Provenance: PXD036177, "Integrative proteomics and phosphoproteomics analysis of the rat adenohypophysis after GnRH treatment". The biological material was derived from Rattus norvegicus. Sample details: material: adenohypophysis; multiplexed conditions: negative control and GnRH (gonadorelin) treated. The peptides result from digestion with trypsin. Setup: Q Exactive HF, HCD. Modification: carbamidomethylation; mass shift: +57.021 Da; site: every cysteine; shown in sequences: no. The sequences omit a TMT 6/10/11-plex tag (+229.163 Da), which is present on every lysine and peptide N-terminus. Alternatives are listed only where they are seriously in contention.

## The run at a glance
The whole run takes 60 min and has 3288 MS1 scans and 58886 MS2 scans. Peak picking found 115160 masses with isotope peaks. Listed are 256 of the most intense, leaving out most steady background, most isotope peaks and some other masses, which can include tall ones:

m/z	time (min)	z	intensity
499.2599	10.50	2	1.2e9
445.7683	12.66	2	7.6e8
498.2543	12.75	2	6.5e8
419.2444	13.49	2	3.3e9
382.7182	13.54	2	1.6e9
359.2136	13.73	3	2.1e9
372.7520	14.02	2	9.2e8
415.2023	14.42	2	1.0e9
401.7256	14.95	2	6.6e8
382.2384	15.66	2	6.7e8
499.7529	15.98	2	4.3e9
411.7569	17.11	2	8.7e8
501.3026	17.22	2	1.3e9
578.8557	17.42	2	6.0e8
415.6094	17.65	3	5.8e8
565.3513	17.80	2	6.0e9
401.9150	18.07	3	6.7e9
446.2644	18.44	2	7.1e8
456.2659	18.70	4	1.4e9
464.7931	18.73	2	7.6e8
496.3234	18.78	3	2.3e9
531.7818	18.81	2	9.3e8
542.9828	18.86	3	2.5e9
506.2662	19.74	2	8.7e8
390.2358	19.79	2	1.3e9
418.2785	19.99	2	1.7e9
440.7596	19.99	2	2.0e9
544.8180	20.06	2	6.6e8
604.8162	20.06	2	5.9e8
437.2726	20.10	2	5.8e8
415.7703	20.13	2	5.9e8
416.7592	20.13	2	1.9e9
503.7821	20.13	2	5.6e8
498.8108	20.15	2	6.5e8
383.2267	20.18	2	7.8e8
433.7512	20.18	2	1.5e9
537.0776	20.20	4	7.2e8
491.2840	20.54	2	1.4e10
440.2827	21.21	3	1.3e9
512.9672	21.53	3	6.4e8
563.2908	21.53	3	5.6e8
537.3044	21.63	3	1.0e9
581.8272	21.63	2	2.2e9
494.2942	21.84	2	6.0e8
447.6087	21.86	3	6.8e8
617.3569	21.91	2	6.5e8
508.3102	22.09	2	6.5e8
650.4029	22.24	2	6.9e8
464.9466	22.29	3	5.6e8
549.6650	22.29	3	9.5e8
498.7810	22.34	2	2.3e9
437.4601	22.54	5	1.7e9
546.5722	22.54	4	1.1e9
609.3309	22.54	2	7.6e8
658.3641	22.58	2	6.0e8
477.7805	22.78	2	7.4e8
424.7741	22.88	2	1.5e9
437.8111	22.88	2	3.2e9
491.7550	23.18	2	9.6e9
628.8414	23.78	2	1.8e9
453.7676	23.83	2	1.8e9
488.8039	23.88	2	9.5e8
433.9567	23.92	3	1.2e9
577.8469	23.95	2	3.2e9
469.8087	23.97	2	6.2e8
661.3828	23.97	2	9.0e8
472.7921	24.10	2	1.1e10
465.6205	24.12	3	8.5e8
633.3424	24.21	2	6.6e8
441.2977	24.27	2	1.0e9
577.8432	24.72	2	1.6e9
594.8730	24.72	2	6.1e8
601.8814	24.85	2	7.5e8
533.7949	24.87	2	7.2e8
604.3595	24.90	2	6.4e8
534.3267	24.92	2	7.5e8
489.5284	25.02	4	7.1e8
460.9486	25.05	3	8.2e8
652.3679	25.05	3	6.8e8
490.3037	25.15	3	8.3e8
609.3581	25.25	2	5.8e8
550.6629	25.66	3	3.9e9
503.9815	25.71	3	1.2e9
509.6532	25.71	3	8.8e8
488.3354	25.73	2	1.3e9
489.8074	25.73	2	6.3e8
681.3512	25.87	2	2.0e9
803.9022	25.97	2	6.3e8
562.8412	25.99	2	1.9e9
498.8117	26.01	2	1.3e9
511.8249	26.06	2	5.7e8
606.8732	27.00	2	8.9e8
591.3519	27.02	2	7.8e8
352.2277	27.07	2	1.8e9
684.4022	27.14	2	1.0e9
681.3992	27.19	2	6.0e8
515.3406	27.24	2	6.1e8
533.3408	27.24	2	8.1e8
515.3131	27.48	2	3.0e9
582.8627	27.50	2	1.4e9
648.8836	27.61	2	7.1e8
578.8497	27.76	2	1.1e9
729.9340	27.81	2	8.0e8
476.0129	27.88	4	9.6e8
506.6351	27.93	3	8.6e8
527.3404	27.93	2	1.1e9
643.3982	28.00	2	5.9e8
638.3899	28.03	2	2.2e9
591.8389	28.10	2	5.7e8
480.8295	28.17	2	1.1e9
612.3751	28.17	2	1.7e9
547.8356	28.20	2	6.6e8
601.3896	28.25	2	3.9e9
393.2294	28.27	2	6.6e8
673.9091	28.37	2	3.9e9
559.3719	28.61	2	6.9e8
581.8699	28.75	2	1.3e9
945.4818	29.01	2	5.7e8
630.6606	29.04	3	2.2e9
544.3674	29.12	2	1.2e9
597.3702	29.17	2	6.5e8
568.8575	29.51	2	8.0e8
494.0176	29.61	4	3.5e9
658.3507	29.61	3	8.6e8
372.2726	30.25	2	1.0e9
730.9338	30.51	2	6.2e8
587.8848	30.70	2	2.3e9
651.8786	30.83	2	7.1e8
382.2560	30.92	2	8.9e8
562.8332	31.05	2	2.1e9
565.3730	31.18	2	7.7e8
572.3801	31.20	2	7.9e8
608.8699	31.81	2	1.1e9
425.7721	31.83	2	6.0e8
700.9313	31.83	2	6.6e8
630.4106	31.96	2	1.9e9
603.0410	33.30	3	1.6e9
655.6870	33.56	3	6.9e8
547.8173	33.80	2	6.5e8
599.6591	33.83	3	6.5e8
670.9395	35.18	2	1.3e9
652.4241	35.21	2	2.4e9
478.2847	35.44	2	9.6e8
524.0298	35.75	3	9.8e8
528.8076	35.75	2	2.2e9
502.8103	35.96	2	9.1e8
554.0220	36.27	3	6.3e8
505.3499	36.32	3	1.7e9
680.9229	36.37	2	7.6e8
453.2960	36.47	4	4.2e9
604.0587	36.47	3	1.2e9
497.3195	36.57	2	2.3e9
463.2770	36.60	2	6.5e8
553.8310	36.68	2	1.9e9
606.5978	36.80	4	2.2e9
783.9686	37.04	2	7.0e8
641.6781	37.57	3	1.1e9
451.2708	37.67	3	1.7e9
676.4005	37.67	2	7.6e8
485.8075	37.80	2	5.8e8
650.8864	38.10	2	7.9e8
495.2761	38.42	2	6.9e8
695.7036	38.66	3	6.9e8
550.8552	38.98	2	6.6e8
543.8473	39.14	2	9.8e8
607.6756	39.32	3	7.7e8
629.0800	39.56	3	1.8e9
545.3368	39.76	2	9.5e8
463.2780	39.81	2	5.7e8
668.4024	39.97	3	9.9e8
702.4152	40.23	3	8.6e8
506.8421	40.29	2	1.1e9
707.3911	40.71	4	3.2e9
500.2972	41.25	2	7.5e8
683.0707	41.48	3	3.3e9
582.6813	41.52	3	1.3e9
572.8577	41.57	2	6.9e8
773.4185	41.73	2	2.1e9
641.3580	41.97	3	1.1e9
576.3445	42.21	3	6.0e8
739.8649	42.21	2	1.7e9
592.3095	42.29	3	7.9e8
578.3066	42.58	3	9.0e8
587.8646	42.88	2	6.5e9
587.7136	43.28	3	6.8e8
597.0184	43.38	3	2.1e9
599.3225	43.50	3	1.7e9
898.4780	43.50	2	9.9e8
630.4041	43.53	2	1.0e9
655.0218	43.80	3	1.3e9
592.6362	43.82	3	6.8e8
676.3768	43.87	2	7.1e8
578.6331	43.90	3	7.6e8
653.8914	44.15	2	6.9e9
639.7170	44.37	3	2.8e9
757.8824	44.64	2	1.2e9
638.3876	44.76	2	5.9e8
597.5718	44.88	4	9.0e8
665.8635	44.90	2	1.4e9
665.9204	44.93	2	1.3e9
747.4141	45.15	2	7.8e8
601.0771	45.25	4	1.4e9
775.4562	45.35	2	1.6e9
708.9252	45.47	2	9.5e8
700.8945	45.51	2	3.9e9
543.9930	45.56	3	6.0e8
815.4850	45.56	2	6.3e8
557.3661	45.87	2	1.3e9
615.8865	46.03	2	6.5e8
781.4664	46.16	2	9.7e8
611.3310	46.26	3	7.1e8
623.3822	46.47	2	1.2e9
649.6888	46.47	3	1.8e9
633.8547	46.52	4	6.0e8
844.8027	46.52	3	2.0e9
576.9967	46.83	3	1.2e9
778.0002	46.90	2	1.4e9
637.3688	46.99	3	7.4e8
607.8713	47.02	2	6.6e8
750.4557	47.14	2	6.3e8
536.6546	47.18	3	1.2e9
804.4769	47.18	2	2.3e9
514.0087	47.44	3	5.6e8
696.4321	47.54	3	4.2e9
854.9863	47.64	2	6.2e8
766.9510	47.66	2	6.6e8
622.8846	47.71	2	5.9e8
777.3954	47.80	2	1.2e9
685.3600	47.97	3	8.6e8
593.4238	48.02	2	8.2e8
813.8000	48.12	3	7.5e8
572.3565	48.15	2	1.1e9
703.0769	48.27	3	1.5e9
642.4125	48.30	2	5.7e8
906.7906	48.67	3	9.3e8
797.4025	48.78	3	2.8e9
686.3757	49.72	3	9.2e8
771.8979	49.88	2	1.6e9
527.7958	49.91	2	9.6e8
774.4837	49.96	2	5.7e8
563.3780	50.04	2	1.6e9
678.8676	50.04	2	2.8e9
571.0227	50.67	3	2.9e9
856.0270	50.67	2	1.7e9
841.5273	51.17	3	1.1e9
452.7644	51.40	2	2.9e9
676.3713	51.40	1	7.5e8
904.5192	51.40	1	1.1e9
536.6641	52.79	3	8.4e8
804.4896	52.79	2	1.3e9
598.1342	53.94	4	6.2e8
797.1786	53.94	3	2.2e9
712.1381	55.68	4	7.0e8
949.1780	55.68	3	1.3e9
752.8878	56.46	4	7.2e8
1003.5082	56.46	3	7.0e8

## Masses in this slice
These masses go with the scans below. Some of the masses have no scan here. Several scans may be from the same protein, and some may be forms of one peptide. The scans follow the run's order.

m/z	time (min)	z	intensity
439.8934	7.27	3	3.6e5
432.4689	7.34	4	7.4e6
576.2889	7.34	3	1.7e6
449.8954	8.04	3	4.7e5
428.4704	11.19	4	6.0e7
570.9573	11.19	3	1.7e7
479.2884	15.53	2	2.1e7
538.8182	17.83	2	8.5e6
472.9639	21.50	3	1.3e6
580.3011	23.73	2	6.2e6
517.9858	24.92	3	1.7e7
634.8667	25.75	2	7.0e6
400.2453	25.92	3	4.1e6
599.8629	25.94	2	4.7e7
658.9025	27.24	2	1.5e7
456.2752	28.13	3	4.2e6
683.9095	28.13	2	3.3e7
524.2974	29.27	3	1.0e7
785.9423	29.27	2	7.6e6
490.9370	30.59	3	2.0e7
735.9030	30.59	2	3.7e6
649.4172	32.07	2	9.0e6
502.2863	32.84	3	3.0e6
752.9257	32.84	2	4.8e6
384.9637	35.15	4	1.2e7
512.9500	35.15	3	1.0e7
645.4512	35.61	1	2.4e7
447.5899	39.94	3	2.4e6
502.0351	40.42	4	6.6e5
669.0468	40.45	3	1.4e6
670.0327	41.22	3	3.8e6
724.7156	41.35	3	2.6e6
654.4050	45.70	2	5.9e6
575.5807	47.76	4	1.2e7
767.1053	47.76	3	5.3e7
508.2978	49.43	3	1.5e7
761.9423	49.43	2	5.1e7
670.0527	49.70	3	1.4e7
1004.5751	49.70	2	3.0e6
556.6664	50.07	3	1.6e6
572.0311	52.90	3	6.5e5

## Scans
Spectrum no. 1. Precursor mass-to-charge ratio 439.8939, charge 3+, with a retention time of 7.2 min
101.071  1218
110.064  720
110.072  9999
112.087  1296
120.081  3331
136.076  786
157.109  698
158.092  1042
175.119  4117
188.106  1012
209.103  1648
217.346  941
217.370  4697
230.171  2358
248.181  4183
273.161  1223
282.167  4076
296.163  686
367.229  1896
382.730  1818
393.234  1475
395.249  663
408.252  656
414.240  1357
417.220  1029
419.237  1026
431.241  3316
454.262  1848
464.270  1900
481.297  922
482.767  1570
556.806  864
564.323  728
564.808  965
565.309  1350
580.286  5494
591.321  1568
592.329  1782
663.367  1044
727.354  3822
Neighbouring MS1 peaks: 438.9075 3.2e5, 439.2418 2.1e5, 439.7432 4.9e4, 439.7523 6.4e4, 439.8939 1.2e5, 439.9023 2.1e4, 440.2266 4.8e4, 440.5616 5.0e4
Top hit: HSHFYNQR
Estimated confidence: 0.99
Peak identities:
101.07	Imm-Q
110.07	Imm-H
112.09	Imm-R-17
120.08	Imm-F
136.08	Imm-Y
157.11	y1-18
158.09	y1-17
175.12	y1
230.17	whole tag
296.16	b3^2+
367.23	b1
417.22	y3
454.26	b2
580.29	y4
591.32	b3
727.35	y5

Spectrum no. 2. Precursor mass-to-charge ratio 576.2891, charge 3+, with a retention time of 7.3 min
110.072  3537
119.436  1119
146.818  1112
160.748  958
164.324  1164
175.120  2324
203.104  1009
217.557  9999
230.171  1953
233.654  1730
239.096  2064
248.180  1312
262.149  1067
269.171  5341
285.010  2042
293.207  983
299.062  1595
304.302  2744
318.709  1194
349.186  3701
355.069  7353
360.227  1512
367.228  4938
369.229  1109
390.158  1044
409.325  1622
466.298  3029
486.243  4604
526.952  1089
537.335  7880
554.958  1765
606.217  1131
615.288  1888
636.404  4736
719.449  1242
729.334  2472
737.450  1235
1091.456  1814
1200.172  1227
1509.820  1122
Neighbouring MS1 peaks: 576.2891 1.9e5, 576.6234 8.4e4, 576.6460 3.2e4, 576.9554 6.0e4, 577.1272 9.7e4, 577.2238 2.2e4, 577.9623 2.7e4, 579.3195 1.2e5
Top hit: HVAVTNM(ox)NEHSSR
Estimated confidence: 0.99
Peak identities:
110.07	Imm-H
175.12	y1
230.17	whole tag
233.65	b2^2+
262.15	y2
269.17	b3^2+
318.71	b4^2+
349.19	y3
360.23	b5-18^2+
367.23	b1
369.23	b5^2+
466.30	b2
486.24	y4
537.34	b3
554.96	precursor-64^3+
615.29	y5
636.40	b4
719.45	b5-18
729.33	y6
737.45	b5
1091.46	y9

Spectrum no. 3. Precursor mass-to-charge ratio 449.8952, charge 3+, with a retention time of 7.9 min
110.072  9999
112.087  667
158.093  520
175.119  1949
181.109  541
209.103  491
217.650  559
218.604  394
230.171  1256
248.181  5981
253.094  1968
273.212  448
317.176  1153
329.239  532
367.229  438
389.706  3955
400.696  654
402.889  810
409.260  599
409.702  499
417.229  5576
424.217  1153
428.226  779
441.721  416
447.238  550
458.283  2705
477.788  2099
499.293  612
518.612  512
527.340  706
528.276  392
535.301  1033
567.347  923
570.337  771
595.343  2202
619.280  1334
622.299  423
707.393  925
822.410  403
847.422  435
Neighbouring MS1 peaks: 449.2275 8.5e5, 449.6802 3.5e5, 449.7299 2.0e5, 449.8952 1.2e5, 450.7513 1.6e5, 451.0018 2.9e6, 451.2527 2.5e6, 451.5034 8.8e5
Top hit: none found

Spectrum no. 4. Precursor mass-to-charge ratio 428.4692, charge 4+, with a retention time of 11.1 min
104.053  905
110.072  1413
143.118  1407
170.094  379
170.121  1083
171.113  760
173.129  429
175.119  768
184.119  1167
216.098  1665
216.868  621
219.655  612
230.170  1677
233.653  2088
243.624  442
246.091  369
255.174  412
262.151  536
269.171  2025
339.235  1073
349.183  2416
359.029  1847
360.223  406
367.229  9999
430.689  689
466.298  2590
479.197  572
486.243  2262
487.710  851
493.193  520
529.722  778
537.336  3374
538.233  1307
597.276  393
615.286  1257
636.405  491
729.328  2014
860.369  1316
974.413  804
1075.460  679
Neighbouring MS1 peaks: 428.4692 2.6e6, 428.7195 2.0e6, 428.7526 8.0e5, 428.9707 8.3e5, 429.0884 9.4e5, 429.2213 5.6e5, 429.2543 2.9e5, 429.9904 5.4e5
Compared with scan 2, the neutral mass is about 16.00 Da lighter. The peaks in common include scan 2's b3^2+, b4, y1, y2, y3, y4, y5 and y6. Moved by the same mass: scan 2's y9 to 1075.46.
Top hit: HVAVTNMNEHSSR
Estimated confidence: 0.99
Peak identities:
104.05	Imm-M
110.07	Imm-H
143.12	internal VA-28
171.11	internal VA
175.12	y1
184.12	b1^2+
216.10	internal TN
230.17	whole tag
233.65	b2^2+
243.62	y4^2+
246.09	internal NM
262.15	y2
269.17	b3^2+
339.24	a1
349.18	y3
360.22	b5-18^2+
367.23	b1
430.69	y7^2+
466.30	b2
479.20	y8-17^2+
486.24	y4
487.71	y8^2+
529.72	y9-17^2+
537.34	b3
538.23	y9^2+
597.28	y5-18
615.29	y5
636.41	b4
729.33	y6
860.37	y7
974.41	y8
1075.46	y9

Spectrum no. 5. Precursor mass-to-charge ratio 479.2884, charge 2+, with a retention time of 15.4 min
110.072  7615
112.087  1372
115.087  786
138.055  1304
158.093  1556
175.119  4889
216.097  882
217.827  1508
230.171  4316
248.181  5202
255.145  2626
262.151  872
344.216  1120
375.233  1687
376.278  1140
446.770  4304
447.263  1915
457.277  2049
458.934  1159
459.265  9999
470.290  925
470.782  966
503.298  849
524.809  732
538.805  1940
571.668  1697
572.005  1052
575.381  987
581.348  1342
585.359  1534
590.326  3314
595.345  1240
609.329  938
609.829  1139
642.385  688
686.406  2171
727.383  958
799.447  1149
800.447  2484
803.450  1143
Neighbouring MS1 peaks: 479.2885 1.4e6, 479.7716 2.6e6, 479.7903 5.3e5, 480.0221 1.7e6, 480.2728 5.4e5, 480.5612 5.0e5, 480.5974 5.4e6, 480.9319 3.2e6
Top hit: NLGATPR
Estimated confidence: 0.70
Peak identities:
112.09	Imm-R-17
158.09	y1-17
175.12	y1
230.17	whole tag
255.15	y2-17
344.22	b1
470.29	precursor-18^2+
470.78	precursor-17^2+
585.36	b4
686.41	b5

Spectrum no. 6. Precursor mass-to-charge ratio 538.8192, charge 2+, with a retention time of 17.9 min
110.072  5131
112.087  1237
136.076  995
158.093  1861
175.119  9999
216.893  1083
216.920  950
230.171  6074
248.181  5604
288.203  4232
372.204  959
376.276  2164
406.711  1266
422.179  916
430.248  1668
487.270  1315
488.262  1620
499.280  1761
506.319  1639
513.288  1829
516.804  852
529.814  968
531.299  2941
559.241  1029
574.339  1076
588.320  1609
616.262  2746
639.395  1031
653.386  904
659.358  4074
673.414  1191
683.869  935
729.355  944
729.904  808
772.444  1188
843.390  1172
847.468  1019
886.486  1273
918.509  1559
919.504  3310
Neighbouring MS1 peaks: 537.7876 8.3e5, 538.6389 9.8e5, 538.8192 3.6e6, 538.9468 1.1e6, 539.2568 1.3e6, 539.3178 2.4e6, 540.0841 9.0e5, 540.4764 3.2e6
Top hit: SGSLVTAGR
Estimated confidence: 0.80
Peak identities:
112.09	Imm-R-17
158.09	y1-17
175.12	y1
230.17	whole tag
372.20	y8-17^2+
529.81	precursor-18^2+
574.34	b4
673.41	b5

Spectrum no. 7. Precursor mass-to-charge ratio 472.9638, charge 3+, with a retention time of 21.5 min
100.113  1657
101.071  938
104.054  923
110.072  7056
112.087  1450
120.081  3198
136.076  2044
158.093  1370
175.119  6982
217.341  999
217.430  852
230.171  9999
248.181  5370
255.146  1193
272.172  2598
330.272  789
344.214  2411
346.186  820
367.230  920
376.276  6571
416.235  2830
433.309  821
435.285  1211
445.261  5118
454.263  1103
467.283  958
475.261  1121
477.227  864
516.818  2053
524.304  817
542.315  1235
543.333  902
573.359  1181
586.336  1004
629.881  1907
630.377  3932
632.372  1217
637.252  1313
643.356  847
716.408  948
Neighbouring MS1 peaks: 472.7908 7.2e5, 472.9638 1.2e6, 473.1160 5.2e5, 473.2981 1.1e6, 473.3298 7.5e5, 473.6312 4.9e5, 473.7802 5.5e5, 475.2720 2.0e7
Top hit: KNPAYIPR
Estimated confidence: 0.99
Peak identities:
112.09	Imm-R-17
136.08	Imm-Y
158.09	y1-17
175.12	y1
230.17	whole tag
255.15	y2-17
272.17	y2
435.29	b4^2+
467.28	precursor-17^3+
516.82	b5^2+
573.36	b6^2+
716.41	y6

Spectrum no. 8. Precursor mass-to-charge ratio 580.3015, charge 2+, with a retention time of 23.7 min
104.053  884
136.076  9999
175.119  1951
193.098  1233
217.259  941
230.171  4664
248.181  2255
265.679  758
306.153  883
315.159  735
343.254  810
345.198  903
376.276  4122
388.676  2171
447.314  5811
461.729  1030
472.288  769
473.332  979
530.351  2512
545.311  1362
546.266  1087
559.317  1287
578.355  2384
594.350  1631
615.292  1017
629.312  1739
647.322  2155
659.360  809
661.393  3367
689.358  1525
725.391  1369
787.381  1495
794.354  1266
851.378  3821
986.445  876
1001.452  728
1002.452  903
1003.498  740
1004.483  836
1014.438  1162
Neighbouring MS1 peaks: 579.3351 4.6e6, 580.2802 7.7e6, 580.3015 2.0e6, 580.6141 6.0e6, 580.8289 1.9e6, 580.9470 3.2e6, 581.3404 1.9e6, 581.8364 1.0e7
Top hit: SIDNYYR
Estimated confidence: 0.90
Peak identities:
136.08	Imm-Y
175.12	y1
230.17	whole tag
545.31	b3
615.29	y4
659.36	b4

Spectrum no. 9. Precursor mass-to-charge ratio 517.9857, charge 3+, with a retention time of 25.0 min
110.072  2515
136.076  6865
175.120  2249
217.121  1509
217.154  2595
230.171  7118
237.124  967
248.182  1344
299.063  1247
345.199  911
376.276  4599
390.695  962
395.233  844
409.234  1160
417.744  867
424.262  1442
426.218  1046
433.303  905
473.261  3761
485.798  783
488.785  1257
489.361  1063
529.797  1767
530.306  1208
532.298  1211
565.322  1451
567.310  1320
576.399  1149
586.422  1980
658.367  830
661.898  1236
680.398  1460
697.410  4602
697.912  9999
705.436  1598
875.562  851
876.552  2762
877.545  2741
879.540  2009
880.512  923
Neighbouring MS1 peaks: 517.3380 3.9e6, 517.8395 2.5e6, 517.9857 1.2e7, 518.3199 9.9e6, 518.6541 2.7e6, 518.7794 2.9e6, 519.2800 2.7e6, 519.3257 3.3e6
Top hit: KMEESLK
Estimated confidence: 0.55
Other candidates: EMKESIK (0.40)
Peak identities for the leading candidate:
230.17	whole tag
376.28	y1
409.23	y5-17^2+
417.74	y5^2+
424.26	b3^2+
488.79	b4^2+
489.36	y2
532.30	b5^2+
576.40	y3
705.44	y4

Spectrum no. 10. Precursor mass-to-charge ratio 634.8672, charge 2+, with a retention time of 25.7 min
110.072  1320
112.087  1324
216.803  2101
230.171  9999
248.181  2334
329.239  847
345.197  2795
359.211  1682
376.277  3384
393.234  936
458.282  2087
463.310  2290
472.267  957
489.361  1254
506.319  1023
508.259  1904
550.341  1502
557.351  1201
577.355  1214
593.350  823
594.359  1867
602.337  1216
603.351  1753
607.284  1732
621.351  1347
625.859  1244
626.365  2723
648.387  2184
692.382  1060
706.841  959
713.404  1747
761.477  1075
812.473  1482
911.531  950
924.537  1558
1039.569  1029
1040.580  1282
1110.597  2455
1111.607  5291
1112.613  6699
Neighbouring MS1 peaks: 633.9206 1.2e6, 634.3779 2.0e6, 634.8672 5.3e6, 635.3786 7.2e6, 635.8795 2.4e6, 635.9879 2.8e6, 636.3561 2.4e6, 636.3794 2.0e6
Top hit: DYLANSK
Estimated confidence: 0.99
Peak identities:
230.17	whole tag
345.20	b1
376.28	y1
463.31	y2
508.26	b2
577.36	y3
593.35	a3
621.35	b3
625.86	precursor-18^2+
626.37	precursor-17^2+
648.39	y4
692.38	b4
761.48	y5
924.54	y6

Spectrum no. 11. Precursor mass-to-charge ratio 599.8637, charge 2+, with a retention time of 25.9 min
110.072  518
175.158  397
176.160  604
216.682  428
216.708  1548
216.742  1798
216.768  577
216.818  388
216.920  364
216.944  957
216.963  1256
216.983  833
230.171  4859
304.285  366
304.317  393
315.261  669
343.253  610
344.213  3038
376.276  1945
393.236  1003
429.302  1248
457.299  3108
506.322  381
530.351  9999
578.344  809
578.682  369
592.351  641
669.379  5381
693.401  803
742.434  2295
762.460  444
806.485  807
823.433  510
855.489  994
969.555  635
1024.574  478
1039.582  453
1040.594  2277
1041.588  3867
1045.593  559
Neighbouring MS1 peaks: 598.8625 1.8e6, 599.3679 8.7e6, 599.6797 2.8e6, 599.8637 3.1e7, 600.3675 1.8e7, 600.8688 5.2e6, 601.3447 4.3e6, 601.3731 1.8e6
Top hit: NLPDPGK
Estimated confidence: 0.80
Peak identities:
230.17	whole tag
344.21	b1
376.28	y1
429.30	a2
457.30	b2
530.35	y3
669.38	b4
742.43	y5

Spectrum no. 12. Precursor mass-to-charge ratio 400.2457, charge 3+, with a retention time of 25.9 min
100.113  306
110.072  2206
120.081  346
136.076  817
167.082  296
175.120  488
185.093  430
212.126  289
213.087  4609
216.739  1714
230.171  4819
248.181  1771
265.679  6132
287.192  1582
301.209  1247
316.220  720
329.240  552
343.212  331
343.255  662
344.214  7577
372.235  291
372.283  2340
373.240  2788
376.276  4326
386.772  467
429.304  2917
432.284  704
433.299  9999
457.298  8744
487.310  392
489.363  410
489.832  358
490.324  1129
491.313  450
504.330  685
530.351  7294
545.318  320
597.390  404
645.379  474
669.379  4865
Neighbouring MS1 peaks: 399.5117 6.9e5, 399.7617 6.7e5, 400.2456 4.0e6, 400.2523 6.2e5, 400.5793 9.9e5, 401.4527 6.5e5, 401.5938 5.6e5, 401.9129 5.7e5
Top hit: NLPDPGK
Estimated confidence: 0.98
Peak identities:
185.09	internal PD-28
213.09	internal PD
230.17	whole tag
265.68	y3^2+
316.22	a1
344.21	b1
376.28	y1
429.30	a2
433.30	y2
457.30	b2
530.35	y3
645.38	y4
669.38	b4

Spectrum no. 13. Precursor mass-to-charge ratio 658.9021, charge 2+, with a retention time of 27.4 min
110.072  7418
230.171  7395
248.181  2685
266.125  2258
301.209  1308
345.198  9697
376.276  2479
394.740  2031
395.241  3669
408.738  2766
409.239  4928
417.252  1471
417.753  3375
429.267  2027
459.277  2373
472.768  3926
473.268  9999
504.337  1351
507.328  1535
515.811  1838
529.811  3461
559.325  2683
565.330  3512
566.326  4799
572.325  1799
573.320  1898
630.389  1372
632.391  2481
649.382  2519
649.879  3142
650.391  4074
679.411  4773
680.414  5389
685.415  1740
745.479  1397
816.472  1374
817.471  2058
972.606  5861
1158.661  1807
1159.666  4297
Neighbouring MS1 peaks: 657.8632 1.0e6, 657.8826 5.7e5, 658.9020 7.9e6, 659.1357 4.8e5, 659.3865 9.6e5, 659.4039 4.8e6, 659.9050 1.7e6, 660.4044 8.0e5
Top hit: DINIQQK
Estimated confidence: 0.99
Peak identities:
230.17	whole tag
345.20	b1
376.28	y1
504.34	y2
572.33	b3
632.39	y3
650.39	precursor-17^2+
685.42	b4
745.48	y4
972.61	y6

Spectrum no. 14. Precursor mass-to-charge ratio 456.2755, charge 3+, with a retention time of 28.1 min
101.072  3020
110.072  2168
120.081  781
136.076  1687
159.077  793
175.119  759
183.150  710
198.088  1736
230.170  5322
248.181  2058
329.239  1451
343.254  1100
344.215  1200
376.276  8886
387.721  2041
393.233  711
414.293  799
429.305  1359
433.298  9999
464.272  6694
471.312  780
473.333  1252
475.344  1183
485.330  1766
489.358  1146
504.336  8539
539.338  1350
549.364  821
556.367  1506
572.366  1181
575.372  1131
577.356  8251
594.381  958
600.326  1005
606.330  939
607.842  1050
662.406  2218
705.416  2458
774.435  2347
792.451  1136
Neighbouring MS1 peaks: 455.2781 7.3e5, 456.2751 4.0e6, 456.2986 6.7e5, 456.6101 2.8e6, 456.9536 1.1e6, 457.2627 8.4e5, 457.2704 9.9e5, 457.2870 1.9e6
Top hit: YALQSAAGK
Estimated confidence: 0.99
Peak identities:
101.07	Imm-Q
136.08	Imm-Y
159.08	internal SA
230.17	whole tag
376.28	y1
393.23	b1
433.30	y2
464.27	b2
504.34	y3
549.36	a3
575.37	y4
577.36	b3
662.41	y5
705.42	b4
774.44	b5-18
792.45	b5

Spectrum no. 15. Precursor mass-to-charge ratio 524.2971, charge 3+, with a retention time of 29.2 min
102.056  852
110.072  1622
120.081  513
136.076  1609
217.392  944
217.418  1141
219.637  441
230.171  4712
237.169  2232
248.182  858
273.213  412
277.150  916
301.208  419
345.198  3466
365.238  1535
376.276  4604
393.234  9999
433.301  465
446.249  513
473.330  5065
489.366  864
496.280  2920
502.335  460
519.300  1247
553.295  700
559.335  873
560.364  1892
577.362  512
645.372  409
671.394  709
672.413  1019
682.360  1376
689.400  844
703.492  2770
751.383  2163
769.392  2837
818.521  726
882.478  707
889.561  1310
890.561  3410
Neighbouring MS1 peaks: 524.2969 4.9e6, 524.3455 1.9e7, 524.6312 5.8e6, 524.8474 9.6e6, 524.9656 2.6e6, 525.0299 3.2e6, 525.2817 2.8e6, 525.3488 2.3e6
Top hit: STTYSLESPK
Estimated confidence: 0.99
Peak identities:
102.06	Imm-E
136.08	Imm-Y
230.17	whole tag
237.17	y2^2+
376.28	y1
393.23	y5-17^2+
473.33	y2
519.30	b3
560.36	y3
671.39	y4-18
682.36	b4
689.40	y4
751.38	b5-18
769.39	b5
882.48	b6

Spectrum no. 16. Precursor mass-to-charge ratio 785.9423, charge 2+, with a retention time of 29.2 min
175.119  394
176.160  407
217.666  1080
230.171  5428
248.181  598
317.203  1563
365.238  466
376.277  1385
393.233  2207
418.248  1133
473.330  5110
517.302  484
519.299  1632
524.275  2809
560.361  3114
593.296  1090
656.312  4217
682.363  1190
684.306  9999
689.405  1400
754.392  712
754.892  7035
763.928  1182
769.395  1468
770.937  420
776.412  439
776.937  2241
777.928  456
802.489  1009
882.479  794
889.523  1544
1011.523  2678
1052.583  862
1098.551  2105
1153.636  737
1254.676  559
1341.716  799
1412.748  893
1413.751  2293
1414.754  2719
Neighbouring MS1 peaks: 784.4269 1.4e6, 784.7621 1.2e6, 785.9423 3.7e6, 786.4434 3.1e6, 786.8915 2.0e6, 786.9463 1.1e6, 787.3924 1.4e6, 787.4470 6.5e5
The same neutral mass as scan 15, at another charge and at about the same time. Recurring here: scan 15's b3, b4, b5, b6, y1, y2, y3 and y4.
Top hit: STTYSLESPK
Estimated confidence: 0.99
Peak identities:
230.17	whole tag
317.20	b1
376.28	y1
393.23	y5-17^2+
418.25	b2
473.33	y2
519.30	b3
560.36	y3
682.36	b4
689.41	y4
769.40	b5
776.94	precursor-18^2+
802.49	y5
882.48	b6
889.52	y6
1011.52	b7
1052.58	y7
1098.55	b8
1153.64	y8
1254.68	y9

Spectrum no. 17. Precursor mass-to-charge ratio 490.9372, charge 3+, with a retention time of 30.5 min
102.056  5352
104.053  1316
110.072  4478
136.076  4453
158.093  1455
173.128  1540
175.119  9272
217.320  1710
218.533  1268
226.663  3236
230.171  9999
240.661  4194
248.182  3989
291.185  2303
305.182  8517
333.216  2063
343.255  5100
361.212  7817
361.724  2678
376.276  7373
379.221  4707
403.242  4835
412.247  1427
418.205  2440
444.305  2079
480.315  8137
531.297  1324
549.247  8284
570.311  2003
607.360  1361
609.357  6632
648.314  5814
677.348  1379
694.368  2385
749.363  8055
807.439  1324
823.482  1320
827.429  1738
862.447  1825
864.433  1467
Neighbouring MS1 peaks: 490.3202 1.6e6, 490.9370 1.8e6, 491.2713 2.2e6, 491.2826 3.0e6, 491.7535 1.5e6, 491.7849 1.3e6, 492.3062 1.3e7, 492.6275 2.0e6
Top hit: LHELTVMQDR
Estimated confidence: 0.99
Peak identities:
102.06	Imm-E
104.05	Imm-M
110.07	Imm-H
158.09	y1-17
175.12	y1
230.17	whole tag
240.66	b2^2+
305.18	b3^2+
343.26	b1
361.72	b4^2+
403.24	b5-18^2+
412.25	b5^2+
418.21	y3
480.32	b2
549.25	y4
609.36	b3
648.31	y5
749.36	y6
823.48	b5
862.45	y7

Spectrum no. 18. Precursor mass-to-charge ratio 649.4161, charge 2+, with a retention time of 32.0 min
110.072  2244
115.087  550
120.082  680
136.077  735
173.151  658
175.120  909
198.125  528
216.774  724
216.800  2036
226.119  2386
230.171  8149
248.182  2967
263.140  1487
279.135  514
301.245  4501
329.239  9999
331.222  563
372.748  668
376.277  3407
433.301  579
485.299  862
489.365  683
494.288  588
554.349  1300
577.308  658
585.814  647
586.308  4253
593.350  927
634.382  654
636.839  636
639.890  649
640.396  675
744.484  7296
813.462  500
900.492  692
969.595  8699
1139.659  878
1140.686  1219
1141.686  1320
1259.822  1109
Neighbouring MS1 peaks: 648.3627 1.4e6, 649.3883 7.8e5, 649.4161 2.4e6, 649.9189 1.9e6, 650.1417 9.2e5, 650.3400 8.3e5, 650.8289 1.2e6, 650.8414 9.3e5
Top hit: VPQPGTLK
Estimated confidence: 0.85
Peak identities:
198.13	internal PQ-28
226.12	internal PQ
230.17	whole tag
301.25	a1
329.24	b1
372.75	y5^2+
376.28	y1
485.30	y7^2+
489.37	y2
554.35	b3
634.38	b4-17
744.48	y5
969.60	y7

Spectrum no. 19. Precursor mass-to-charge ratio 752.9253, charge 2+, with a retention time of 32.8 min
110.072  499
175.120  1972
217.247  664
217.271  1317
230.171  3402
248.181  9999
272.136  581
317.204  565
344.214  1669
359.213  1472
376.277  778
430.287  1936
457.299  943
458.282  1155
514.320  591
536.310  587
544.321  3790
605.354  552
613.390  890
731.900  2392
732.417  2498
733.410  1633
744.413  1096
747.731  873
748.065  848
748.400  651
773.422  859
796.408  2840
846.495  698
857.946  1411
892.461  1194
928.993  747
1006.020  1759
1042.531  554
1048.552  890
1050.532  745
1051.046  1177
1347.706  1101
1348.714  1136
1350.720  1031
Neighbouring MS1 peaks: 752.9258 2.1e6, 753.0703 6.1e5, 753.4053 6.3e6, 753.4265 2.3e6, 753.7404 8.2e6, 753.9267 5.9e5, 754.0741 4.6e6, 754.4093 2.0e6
Top hit: NIGVCPVCK
Estimated confidence: 0.99
Peak identities:
230.17	whole tag
344.21	b1
376.28	y1
457.30	b2
514.32	b3
536.31	y2
613.39	b4
744.41	precursor-17^2+
773.42	b5
892.46	y5
1048.55	y7

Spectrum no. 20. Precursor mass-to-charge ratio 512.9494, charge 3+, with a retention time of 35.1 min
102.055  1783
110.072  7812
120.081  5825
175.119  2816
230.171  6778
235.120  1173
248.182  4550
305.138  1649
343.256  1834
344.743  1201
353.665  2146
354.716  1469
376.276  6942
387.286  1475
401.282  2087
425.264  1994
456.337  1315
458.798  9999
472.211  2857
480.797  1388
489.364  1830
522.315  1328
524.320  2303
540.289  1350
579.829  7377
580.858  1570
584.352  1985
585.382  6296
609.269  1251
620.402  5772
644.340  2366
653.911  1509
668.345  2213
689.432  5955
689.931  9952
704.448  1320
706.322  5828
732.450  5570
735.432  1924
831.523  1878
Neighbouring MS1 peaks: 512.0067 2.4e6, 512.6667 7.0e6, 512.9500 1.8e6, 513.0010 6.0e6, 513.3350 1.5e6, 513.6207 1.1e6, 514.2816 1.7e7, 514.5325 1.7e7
Top hit: LLEFVPHHCR
Estimated confidence: 0.99
Peak identities:
102.06	Imm-E
110.07	Imm-H
120.08	Imm-F
175.12	y1
230.17	whole tag
305.14	y4^2+
343.26	b1
353.67	y5^2+
456.34	b2
472.21	y3
524.32	b7-18^2+
585.38	b3
609.27	y4
706.32	y5
732.45	b4
831.52	b5

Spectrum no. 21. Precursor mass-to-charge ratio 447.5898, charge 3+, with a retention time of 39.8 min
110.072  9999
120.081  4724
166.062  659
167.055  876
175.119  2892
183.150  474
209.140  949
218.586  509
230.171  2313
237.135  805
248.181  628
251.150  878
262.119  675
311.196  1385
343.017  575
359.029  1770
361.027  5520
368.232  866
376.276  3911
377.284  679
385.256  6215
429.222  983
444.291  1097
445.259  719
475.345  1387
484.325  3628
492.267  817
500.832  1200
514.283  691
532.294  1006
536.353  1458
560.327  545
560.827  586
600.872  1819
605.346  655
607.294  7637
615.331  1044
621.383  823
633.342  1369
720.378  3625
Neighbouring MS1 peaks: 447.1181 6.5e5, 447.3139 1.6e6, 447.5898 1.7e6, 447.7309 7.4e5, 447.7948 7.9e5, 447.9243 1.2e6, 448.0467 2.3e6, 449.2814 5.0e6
Top hit: FN(deam)DIHVPIR
Estimated confidence: 0.98
Peak identities:
110.07	Imm-H
120.08	Imm-F
175.12	y1
209.14	internal HV-28
230.17	whole tag
237.14	internal HV
251.15	internal IH
311.20	y5^2+
368.23	y3-17
385.26	y3
429.22	b5^2+
484.33	y4
492.27	b2
607.29	b3
621.38	y5
720.38	b4

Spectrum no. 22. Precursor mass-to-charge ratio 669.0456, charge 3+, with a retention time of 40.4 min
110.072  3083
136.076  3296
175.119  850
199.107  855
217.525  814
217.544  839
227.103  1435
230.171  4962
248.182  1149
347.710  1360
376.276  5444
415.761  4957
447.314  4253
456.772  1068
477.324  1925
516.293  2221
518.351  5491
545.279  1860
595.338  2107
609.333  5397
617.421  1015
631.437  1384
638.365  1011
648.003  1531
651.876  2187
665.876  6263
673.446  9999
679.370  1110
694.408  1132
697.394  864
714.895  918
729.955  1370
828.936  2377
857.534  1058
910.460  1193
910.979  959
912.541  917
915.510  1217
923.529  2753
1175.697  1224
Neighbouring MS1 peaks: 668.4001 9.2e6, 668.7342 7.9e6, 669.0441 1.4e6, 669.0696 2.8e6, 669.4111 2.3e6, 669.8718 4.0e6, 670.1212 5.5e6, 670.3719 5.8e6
Top hit: YAIHCIHAIFSSK
Estimated confidence: 0.50
Peak identities:
110.07	Imm-H
136.08	Imm-Y
230.17	whole tag
376.28	y1
697.39	y4
714.90	y10^2+
Probable second peptide in the scan: VHLDIQVGEHANNYPEIAAK (4+), giving y2 447.31, y3 518.35, y4 631.44, b4 694.41, y6 857.53

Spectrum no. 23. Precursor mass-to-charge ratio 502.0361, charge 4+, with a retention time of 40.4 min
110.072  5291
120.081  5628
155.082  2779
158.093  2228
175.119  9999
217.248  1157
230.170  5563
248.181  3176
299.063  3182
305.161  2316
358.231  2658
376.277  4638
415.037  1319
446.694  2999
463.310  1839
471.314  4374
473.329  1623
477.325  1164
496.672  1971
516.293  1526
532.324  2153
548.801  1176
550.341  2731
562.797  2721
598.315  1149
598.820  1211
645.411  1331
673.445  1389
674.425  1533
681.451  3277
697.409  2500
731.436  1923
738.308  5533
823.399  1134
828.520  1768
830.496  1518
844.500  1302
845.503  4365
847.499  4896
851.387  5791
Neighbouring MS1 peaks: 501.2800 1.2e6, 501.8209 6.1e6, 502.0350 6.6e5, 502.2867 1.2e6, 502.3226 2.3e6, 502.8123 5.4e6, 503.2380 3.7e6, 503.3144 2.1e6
Top hit: YAIHCIHAIFSSK
Estimated confidence: 0.99
Peak identities:
110.07	Imm-H
120.08	Imm-F
230.17	whole tag
376.28	y1
463.31	y2
532.32	y3-18
550.34	y3
562.80	b7^2+
598.32	b8^2+
598.82	b8^2+ isotope
697.41	y4

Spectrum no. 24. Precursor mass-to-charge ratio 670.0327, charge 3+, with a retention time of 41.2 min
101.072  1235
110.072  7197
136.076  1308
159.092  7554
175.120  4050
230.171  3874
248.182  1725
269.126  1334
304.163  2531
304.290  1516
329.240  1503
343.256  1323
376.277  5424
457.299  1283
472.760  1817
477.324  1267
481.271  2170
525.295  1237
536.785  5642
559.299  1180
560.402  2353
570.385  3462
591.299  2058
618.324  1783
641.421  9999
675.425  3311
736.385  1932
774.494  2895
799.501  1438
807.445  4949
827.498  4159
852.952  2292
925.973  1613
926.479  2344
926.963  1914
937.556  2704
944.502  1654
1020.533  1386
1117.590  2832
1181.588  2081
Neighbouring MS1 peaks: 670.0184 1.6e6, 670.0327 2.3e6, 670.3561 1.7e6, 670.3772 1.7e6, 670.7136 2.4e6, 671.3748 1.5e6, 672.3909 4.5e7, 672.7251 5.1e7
Top hit: VQLAWPGNIM(ox)QHVNR
Estimated confidence: 0.99
Peak identities:
101.07	Imm-Q
110.07	Imm-H
159.09	Imm-W
175.12	y1
230.17	whole tag
269.13	internal PGN
329.24	b1
457.30	b2
525.30	y4
559.30	y10-64^2+
570.39	b3
591.30	y10^2+
641.42	b4
736.39	y6-64
799.50	a5
827.50	b5
1020.53	y9-64
1117.59	y10-64
1181.59	y10

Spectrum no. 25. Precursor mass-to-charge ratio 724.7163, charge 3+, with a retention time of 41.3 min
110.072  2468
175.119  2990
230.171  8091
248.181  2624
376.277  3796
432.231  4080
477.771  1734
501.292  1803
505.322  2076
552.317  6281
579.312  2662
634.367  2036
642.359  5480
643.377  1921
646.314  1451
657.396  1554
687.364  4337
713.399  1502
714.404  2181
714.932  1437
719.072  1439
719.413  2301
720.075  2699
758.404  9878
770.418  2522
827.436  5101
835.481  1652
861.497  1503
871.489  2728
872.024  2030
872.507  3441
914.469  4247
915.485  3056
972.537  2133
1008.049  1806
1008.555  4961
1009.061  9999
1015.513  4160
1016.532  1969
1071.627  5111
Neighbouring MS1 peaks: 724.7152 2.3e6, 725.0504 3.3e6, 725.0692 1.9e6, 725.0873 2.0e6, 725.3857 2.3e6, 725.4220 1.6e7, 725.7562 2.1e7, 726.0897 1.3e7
Top hit: EAAWAITNATSGGAPEQIR
Estimated confidence: 0.99
Peak identities:
175.12	y1
230.17	whole tag
501.29	b3
642.36	y5
687.36	b4
713.40	y6
758.40	b5
770.42	y7
827.44	y8
871.49	b6
914.47	y9
972.54	b7
1015.51	y10

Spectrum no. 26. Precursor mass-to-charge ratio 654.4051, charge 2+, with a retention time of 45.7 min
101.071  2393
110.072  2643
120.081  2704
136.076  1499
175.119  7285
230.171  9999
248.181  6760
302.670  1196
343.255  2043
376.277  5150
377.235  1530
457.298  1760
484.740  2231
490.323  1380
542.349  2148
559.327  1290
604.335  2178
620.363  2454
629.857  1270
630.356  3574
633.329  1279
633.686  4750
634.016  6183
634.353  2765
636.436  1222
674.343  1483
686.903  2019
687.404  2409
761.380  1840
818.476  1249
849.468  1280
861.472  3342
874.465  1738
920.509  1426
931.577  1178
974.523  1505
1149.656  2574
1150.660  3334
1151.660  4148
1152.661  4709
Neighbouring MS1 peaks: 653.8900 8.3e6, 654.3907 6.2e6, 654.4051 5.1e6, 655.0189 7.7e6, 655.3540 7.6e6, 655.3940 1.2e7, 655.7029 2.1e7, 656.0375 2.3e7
Top hit: FLALEEK
Estimated confidence: 0.45
Peak identities:
120.08	Imm-F
230.17	whole tag
376.28	y1
377.24	b1
490.32	b2
634.35	y3
818.48	y5
931.58	y6

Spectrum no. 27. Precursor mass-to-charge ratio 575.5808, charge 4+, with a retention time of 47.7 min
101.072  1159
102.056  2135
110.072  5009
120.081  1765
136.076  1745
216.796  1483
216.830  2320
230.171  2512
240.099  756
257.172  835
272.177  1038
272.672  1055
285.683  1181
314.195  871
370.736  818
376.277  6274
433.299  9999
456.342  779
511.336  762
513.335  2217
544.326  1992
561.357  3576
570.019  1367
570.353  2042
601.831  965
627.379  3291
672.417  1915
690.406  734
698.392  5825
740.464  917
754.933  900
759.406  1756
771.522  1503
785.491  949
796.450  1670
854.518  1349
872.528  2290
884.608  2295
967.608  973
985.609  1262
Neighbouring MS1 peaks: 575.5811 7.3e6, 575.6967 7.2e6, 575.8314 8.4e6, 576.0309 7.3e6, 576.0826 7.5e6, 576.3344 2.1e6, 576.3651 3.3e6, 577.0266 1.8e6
Top hit: LLTTILHSDGDLTEQGK
Estimated confidence: 0.99
Peak identities:
101.07	Imm-Q
102.06	Imm-E
110.07	Imm-H
230.17	whole tag
272.67	y3-17^2+
376.28	y1
433.30	y2
456.34	b2
511.34	b7^2+
544.33	y3-17
561.36	y3
690.41	y4
698.39	b11^2+
754.93	b12^2+
771.52	b5
796.45	b13-18^2+
884.61	b6

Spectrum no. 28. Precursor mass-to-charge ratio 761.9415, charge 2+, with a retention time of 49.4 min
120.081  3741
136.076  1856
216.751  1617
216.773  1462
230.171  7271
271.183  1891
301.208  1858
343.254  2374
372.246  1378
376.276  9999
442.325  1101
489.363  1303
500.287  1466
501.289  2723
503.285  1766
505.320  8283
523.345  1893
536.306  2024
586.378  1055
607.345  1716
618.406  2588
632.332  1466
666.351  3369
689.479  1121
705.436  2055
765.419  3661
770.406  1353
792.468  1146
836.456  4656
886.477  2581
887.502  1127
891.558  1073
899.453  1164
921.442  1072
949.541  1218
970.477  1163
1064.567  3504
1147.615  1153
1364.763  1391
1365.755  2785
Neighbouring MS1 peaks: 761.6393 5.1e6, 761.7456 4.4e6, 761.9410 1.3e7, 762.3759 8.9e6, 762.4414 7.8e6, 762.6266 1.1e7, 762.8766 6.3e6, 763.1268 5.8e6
Top hit: AAEMMASLLK
Estimated confidence: 0.99
Peak identities:
230.17	whole tag
301.21	b1
372.25	b2
376.28	y1
489.36	y2
501.29	b3
503.29	y7-17^2+
632.33	b4
689.48	y4
891.56	y6
921.44	b7
1147.62	b9

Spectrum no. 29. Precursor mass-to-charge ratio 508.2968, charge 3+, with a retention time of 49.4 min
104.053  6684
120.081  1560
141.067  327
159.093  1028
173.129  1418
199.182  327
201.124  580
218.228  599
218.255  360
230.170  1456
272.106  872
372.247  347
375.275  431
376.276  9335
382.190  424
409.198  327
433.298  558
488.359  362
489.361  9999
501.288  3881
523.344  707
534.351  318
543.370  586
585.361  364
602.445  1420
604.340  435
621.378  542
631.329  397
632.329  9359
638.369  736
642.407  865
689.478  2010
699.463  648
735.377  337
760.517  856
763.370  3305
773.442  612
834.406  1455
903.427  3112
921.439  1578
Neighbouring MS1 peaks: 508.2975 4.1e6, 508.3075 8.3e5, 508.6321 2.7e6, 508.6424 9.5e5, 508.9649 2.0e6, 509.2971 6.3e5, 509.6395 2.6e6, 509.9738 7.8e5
Same neutral mass as scan 28, at another charge and at about the same time. Recurring here: scan 28's b2, b3, b4, b7, y1, y2 and y4.
Top hit: AAEMMASLLK
Estimated confidence: 0.99
Peak identities:
104.05	Imm-M
173.13	internal SL-28
201.12	internal SL
230.17	whole tag
372.25	b2
376.28	y1
489.36	y2
501.29	b3
602.45	y3
632.33	b4
689.48	y4
735.38	a5
760.52	y5
763.37	b5
834.41	b6
903.43	b7-18
921.44	b7

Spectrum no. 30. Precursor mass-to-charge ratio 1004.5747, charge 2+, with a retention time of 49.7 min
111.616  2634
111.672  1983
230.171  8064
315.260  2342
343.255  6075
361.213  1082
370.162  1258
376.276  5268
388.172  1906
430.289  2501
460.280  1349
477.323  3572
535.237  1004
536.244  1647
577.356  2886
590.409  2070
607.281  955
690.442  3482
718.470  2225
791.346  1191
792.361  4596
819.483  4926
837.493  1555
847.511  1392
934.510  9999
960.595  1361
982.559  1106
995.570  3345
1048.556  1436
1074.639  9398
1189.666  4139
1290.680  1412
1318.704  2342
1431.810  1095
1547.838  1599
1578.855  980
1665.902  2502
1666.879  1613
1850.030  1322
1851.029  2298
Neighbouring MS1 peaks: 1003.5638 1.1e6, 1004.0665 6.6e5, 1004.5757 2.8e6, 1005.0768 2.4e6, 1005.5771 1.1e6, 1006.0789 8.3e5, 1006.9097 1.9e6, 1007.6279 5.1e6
Top hit: ISFLEN(deam)NLEQLTK
Estimated confidence: 0.99
Peak identities:
230.17	whole tag
315.26	a1
343.26	b1
376.28	y1
430.29	b2
477.32	y2
577.36	b3
590.41	y3
690.44	b4
718.47	y4
819.48	b5
847.51	y5
934.51	b6
960.60	y6
995.57	precursor-18^2+
1048.56	b7
1074.64	y7
1189.67	y8
1290.68	b9
1318.70	y9
1578.86	y11
1665.90	y12

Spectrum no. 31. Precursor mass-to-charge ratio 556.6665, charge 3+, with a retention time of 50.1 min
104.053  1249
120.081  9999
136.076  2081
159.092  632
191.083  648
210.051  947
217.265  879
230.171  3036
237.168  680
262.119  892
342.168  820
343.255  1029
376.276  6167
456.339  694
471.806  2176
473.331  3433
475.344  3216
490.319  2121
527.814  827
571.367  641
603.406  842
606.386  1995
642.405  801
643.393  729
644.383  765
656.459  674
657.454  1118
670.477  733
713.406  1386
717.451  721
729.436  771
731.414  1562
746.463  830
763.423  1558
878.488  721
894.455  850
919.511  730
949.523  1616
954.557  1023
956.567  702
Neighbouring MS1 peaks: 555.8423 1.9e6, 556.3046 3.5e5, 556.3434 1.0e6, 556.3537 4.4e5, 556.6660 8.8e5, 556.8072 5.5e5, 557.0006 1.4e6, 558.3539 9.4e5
Top hit: TAIESFALMVK
Estimated confidence: 0.99
Peak identities:
104.05	Imm-M
120.08	Imm-F
230.17	whole tag
376.28	y1
475.34	y2
606.39	y3
644.38	b4
713.41	b5-18
731.41	b5
878.49	b6
949.52	b7

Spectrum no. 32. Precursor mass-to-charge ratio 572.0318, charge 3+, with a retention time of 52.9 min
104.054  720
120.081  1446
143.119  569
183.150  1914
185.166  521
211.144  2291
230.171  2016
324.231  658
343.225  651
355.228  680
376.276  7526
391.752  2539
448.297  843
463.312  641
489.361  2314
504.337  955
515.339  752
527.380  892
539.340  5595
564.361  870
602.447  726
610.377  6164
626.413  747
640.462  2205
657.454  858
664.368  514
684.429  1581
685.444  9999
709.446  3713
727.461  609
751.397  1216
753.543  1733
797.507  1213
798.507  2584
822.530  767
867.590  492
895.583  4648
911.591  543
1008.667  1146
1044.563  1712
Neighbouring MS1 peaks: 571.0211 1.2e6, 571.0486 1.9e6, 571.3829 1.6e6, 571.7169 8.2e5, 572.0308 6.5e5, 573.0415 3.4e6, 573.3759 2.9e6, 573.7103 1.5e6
Top hit: LLALLPLSCQK
Estimated confidence: 0.99
Peak identities:
230.17	whole tag
376.28	y1
504.34	y2
527.38	b3
640.46	b4
664.37	y3
751.40	y4
753.54	b5

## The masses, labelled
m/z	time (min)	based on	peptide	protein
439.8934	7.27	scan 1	HSHFYNQR	Ccdc112
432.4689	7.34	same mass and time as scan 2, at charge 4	HVAVTNM(ox)NEHSSR	Kif5b (or a close relative)
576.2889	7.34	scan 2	HVAVTNM(ox)NEHSSR	Kif5b (or a close relative)
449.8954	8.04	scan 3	unknown	-
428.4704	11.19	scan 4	HVAVTNMNEHSSR	Kif5b (or a close relative)
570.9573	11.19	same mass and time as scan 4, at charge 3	HVAVTNMNEHSSR	Kif5b (or a close relative)
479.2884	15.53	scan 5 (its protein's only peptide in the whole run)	NLGATPR (uncertain)	Man2a2, if the peptide is right (rests on one peptide)
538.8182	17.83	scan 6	SGSLVTAGR (uncertain)	Pcdhga7, if the peptide is right
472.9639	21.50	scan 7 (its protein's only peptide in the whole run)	KNPAYIPR	Casc3 (rests on one peptide)
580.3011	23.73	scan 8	SIDNYYR	Pcdhga7
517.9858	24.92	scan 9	KMEESLK (uncertain)	Cog2, if the peptide is right
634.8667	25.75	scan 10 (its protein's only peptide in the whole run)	DYLANSK	Adprm (rests on one peptide)
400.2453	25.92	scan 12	NLPDPGK	Pds5b (or a close relative)
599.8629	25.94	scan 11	NLPDPGK (uncertain)	Pds5b (or a close relative), if the peptide is right
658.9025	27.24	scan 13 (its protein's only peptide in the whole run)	DINIQQK	Uncharacterized protein (A0A8I5ZYK8) (rests on one peptide)
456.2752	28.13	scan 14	YALQSAAGK	Pds5b
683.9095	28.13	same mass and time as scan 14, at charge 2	YALQSAAGK	Pds5b
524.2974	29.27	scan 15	STTYSLESPK	Pds5b
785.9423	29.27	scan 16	STTYSLESPK	Pds5b
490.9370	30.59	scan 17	LHELTVMQDR	Kif5b
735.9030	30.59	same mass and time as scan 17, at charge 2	LHELTVMQDR	Kif5b
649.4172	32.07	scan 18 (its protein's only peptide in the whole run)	VPQPGTLK	Lrp11 (rests on one peptide)
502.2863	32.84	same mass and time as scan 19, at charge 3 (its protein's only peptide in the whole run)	NIGVCPVCK	Trafd1 (rests on one peptide)
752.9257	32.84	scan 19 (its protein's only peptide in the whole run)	NIGVCPVCK	Trafd1 (rests on one peptide)
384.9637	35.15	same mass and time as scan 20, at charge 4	LLEFVPHHCR	Cog2
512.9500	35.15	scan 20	LLEFVPHHCR	Cog2
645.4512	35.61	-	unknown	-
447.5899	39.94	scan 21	FN(deam)DIHVPIR	Pds5b
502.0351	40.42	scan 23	YAIHCIHAIFSSK	Pds5b
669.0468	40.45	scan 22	YAIHCIHAIFSSK (uncertain)	Pds5b, if the peptide is right
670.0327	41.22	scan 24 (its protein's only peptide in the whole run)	VQLAWPGNIM(ox)QHVNR	St8sia3 (rests on one peptide)
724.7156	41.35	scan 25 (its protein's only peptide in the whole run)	EAAWAITNATSGGAPEQIR	Kpna5 (rests on one peptide)
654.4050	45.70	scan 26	FLALEEK (only a guess)	Ccdc112, if the peptide is right
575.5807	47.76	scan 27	LLTTILHSDGDLTEQGK	Pds5b
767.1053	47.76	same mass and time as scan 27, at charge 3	LLTTILHSDGDLTEQGK	Pds5b
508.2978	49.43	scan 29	AAEMMASLLK	Kif5b
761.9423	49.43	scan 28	AAEMMASLLK	Kif5b
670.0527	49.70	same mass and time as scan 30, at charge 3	ISFLEN(deam)NLEQLTK	Kif5b (or a close relative)
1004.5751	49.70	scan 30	ISFLEN(deam)NLEQLTK	Kif5b (or a close relative)
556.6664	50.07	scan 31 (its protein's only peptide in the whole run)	TAIESFALMVK	Mcf2l (rests on one peptide)
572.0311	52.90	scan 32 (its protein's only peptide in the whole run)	LLALLPLSCQK	Slc5a6 (rests on one peptide)

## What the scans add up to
- Scans 2, 4, 17, 28, 29 and 30: 4 peptides of Kinesin-1 heavy chain (Kif5b, Q2PQA9). These scans cover residues 191-203, 551-560, 765-774 and 832-844 of its 963 residues. 2 of the peptides could also come from a close relative.
- Scans 12, 14, 15, 16, 21, 23 and 27: 6 peptides of Sister chromatid cohesion protein PDS5 homolog B (Pds5b, Q6TRW4). These scans cover residues 322-330, 419-427, 535-541, 728-740, 853-869 and 1080-1089 of its 1447 residues. 1 of the peptides could also come from a close relative. Scans 11 and 22 may belong here too.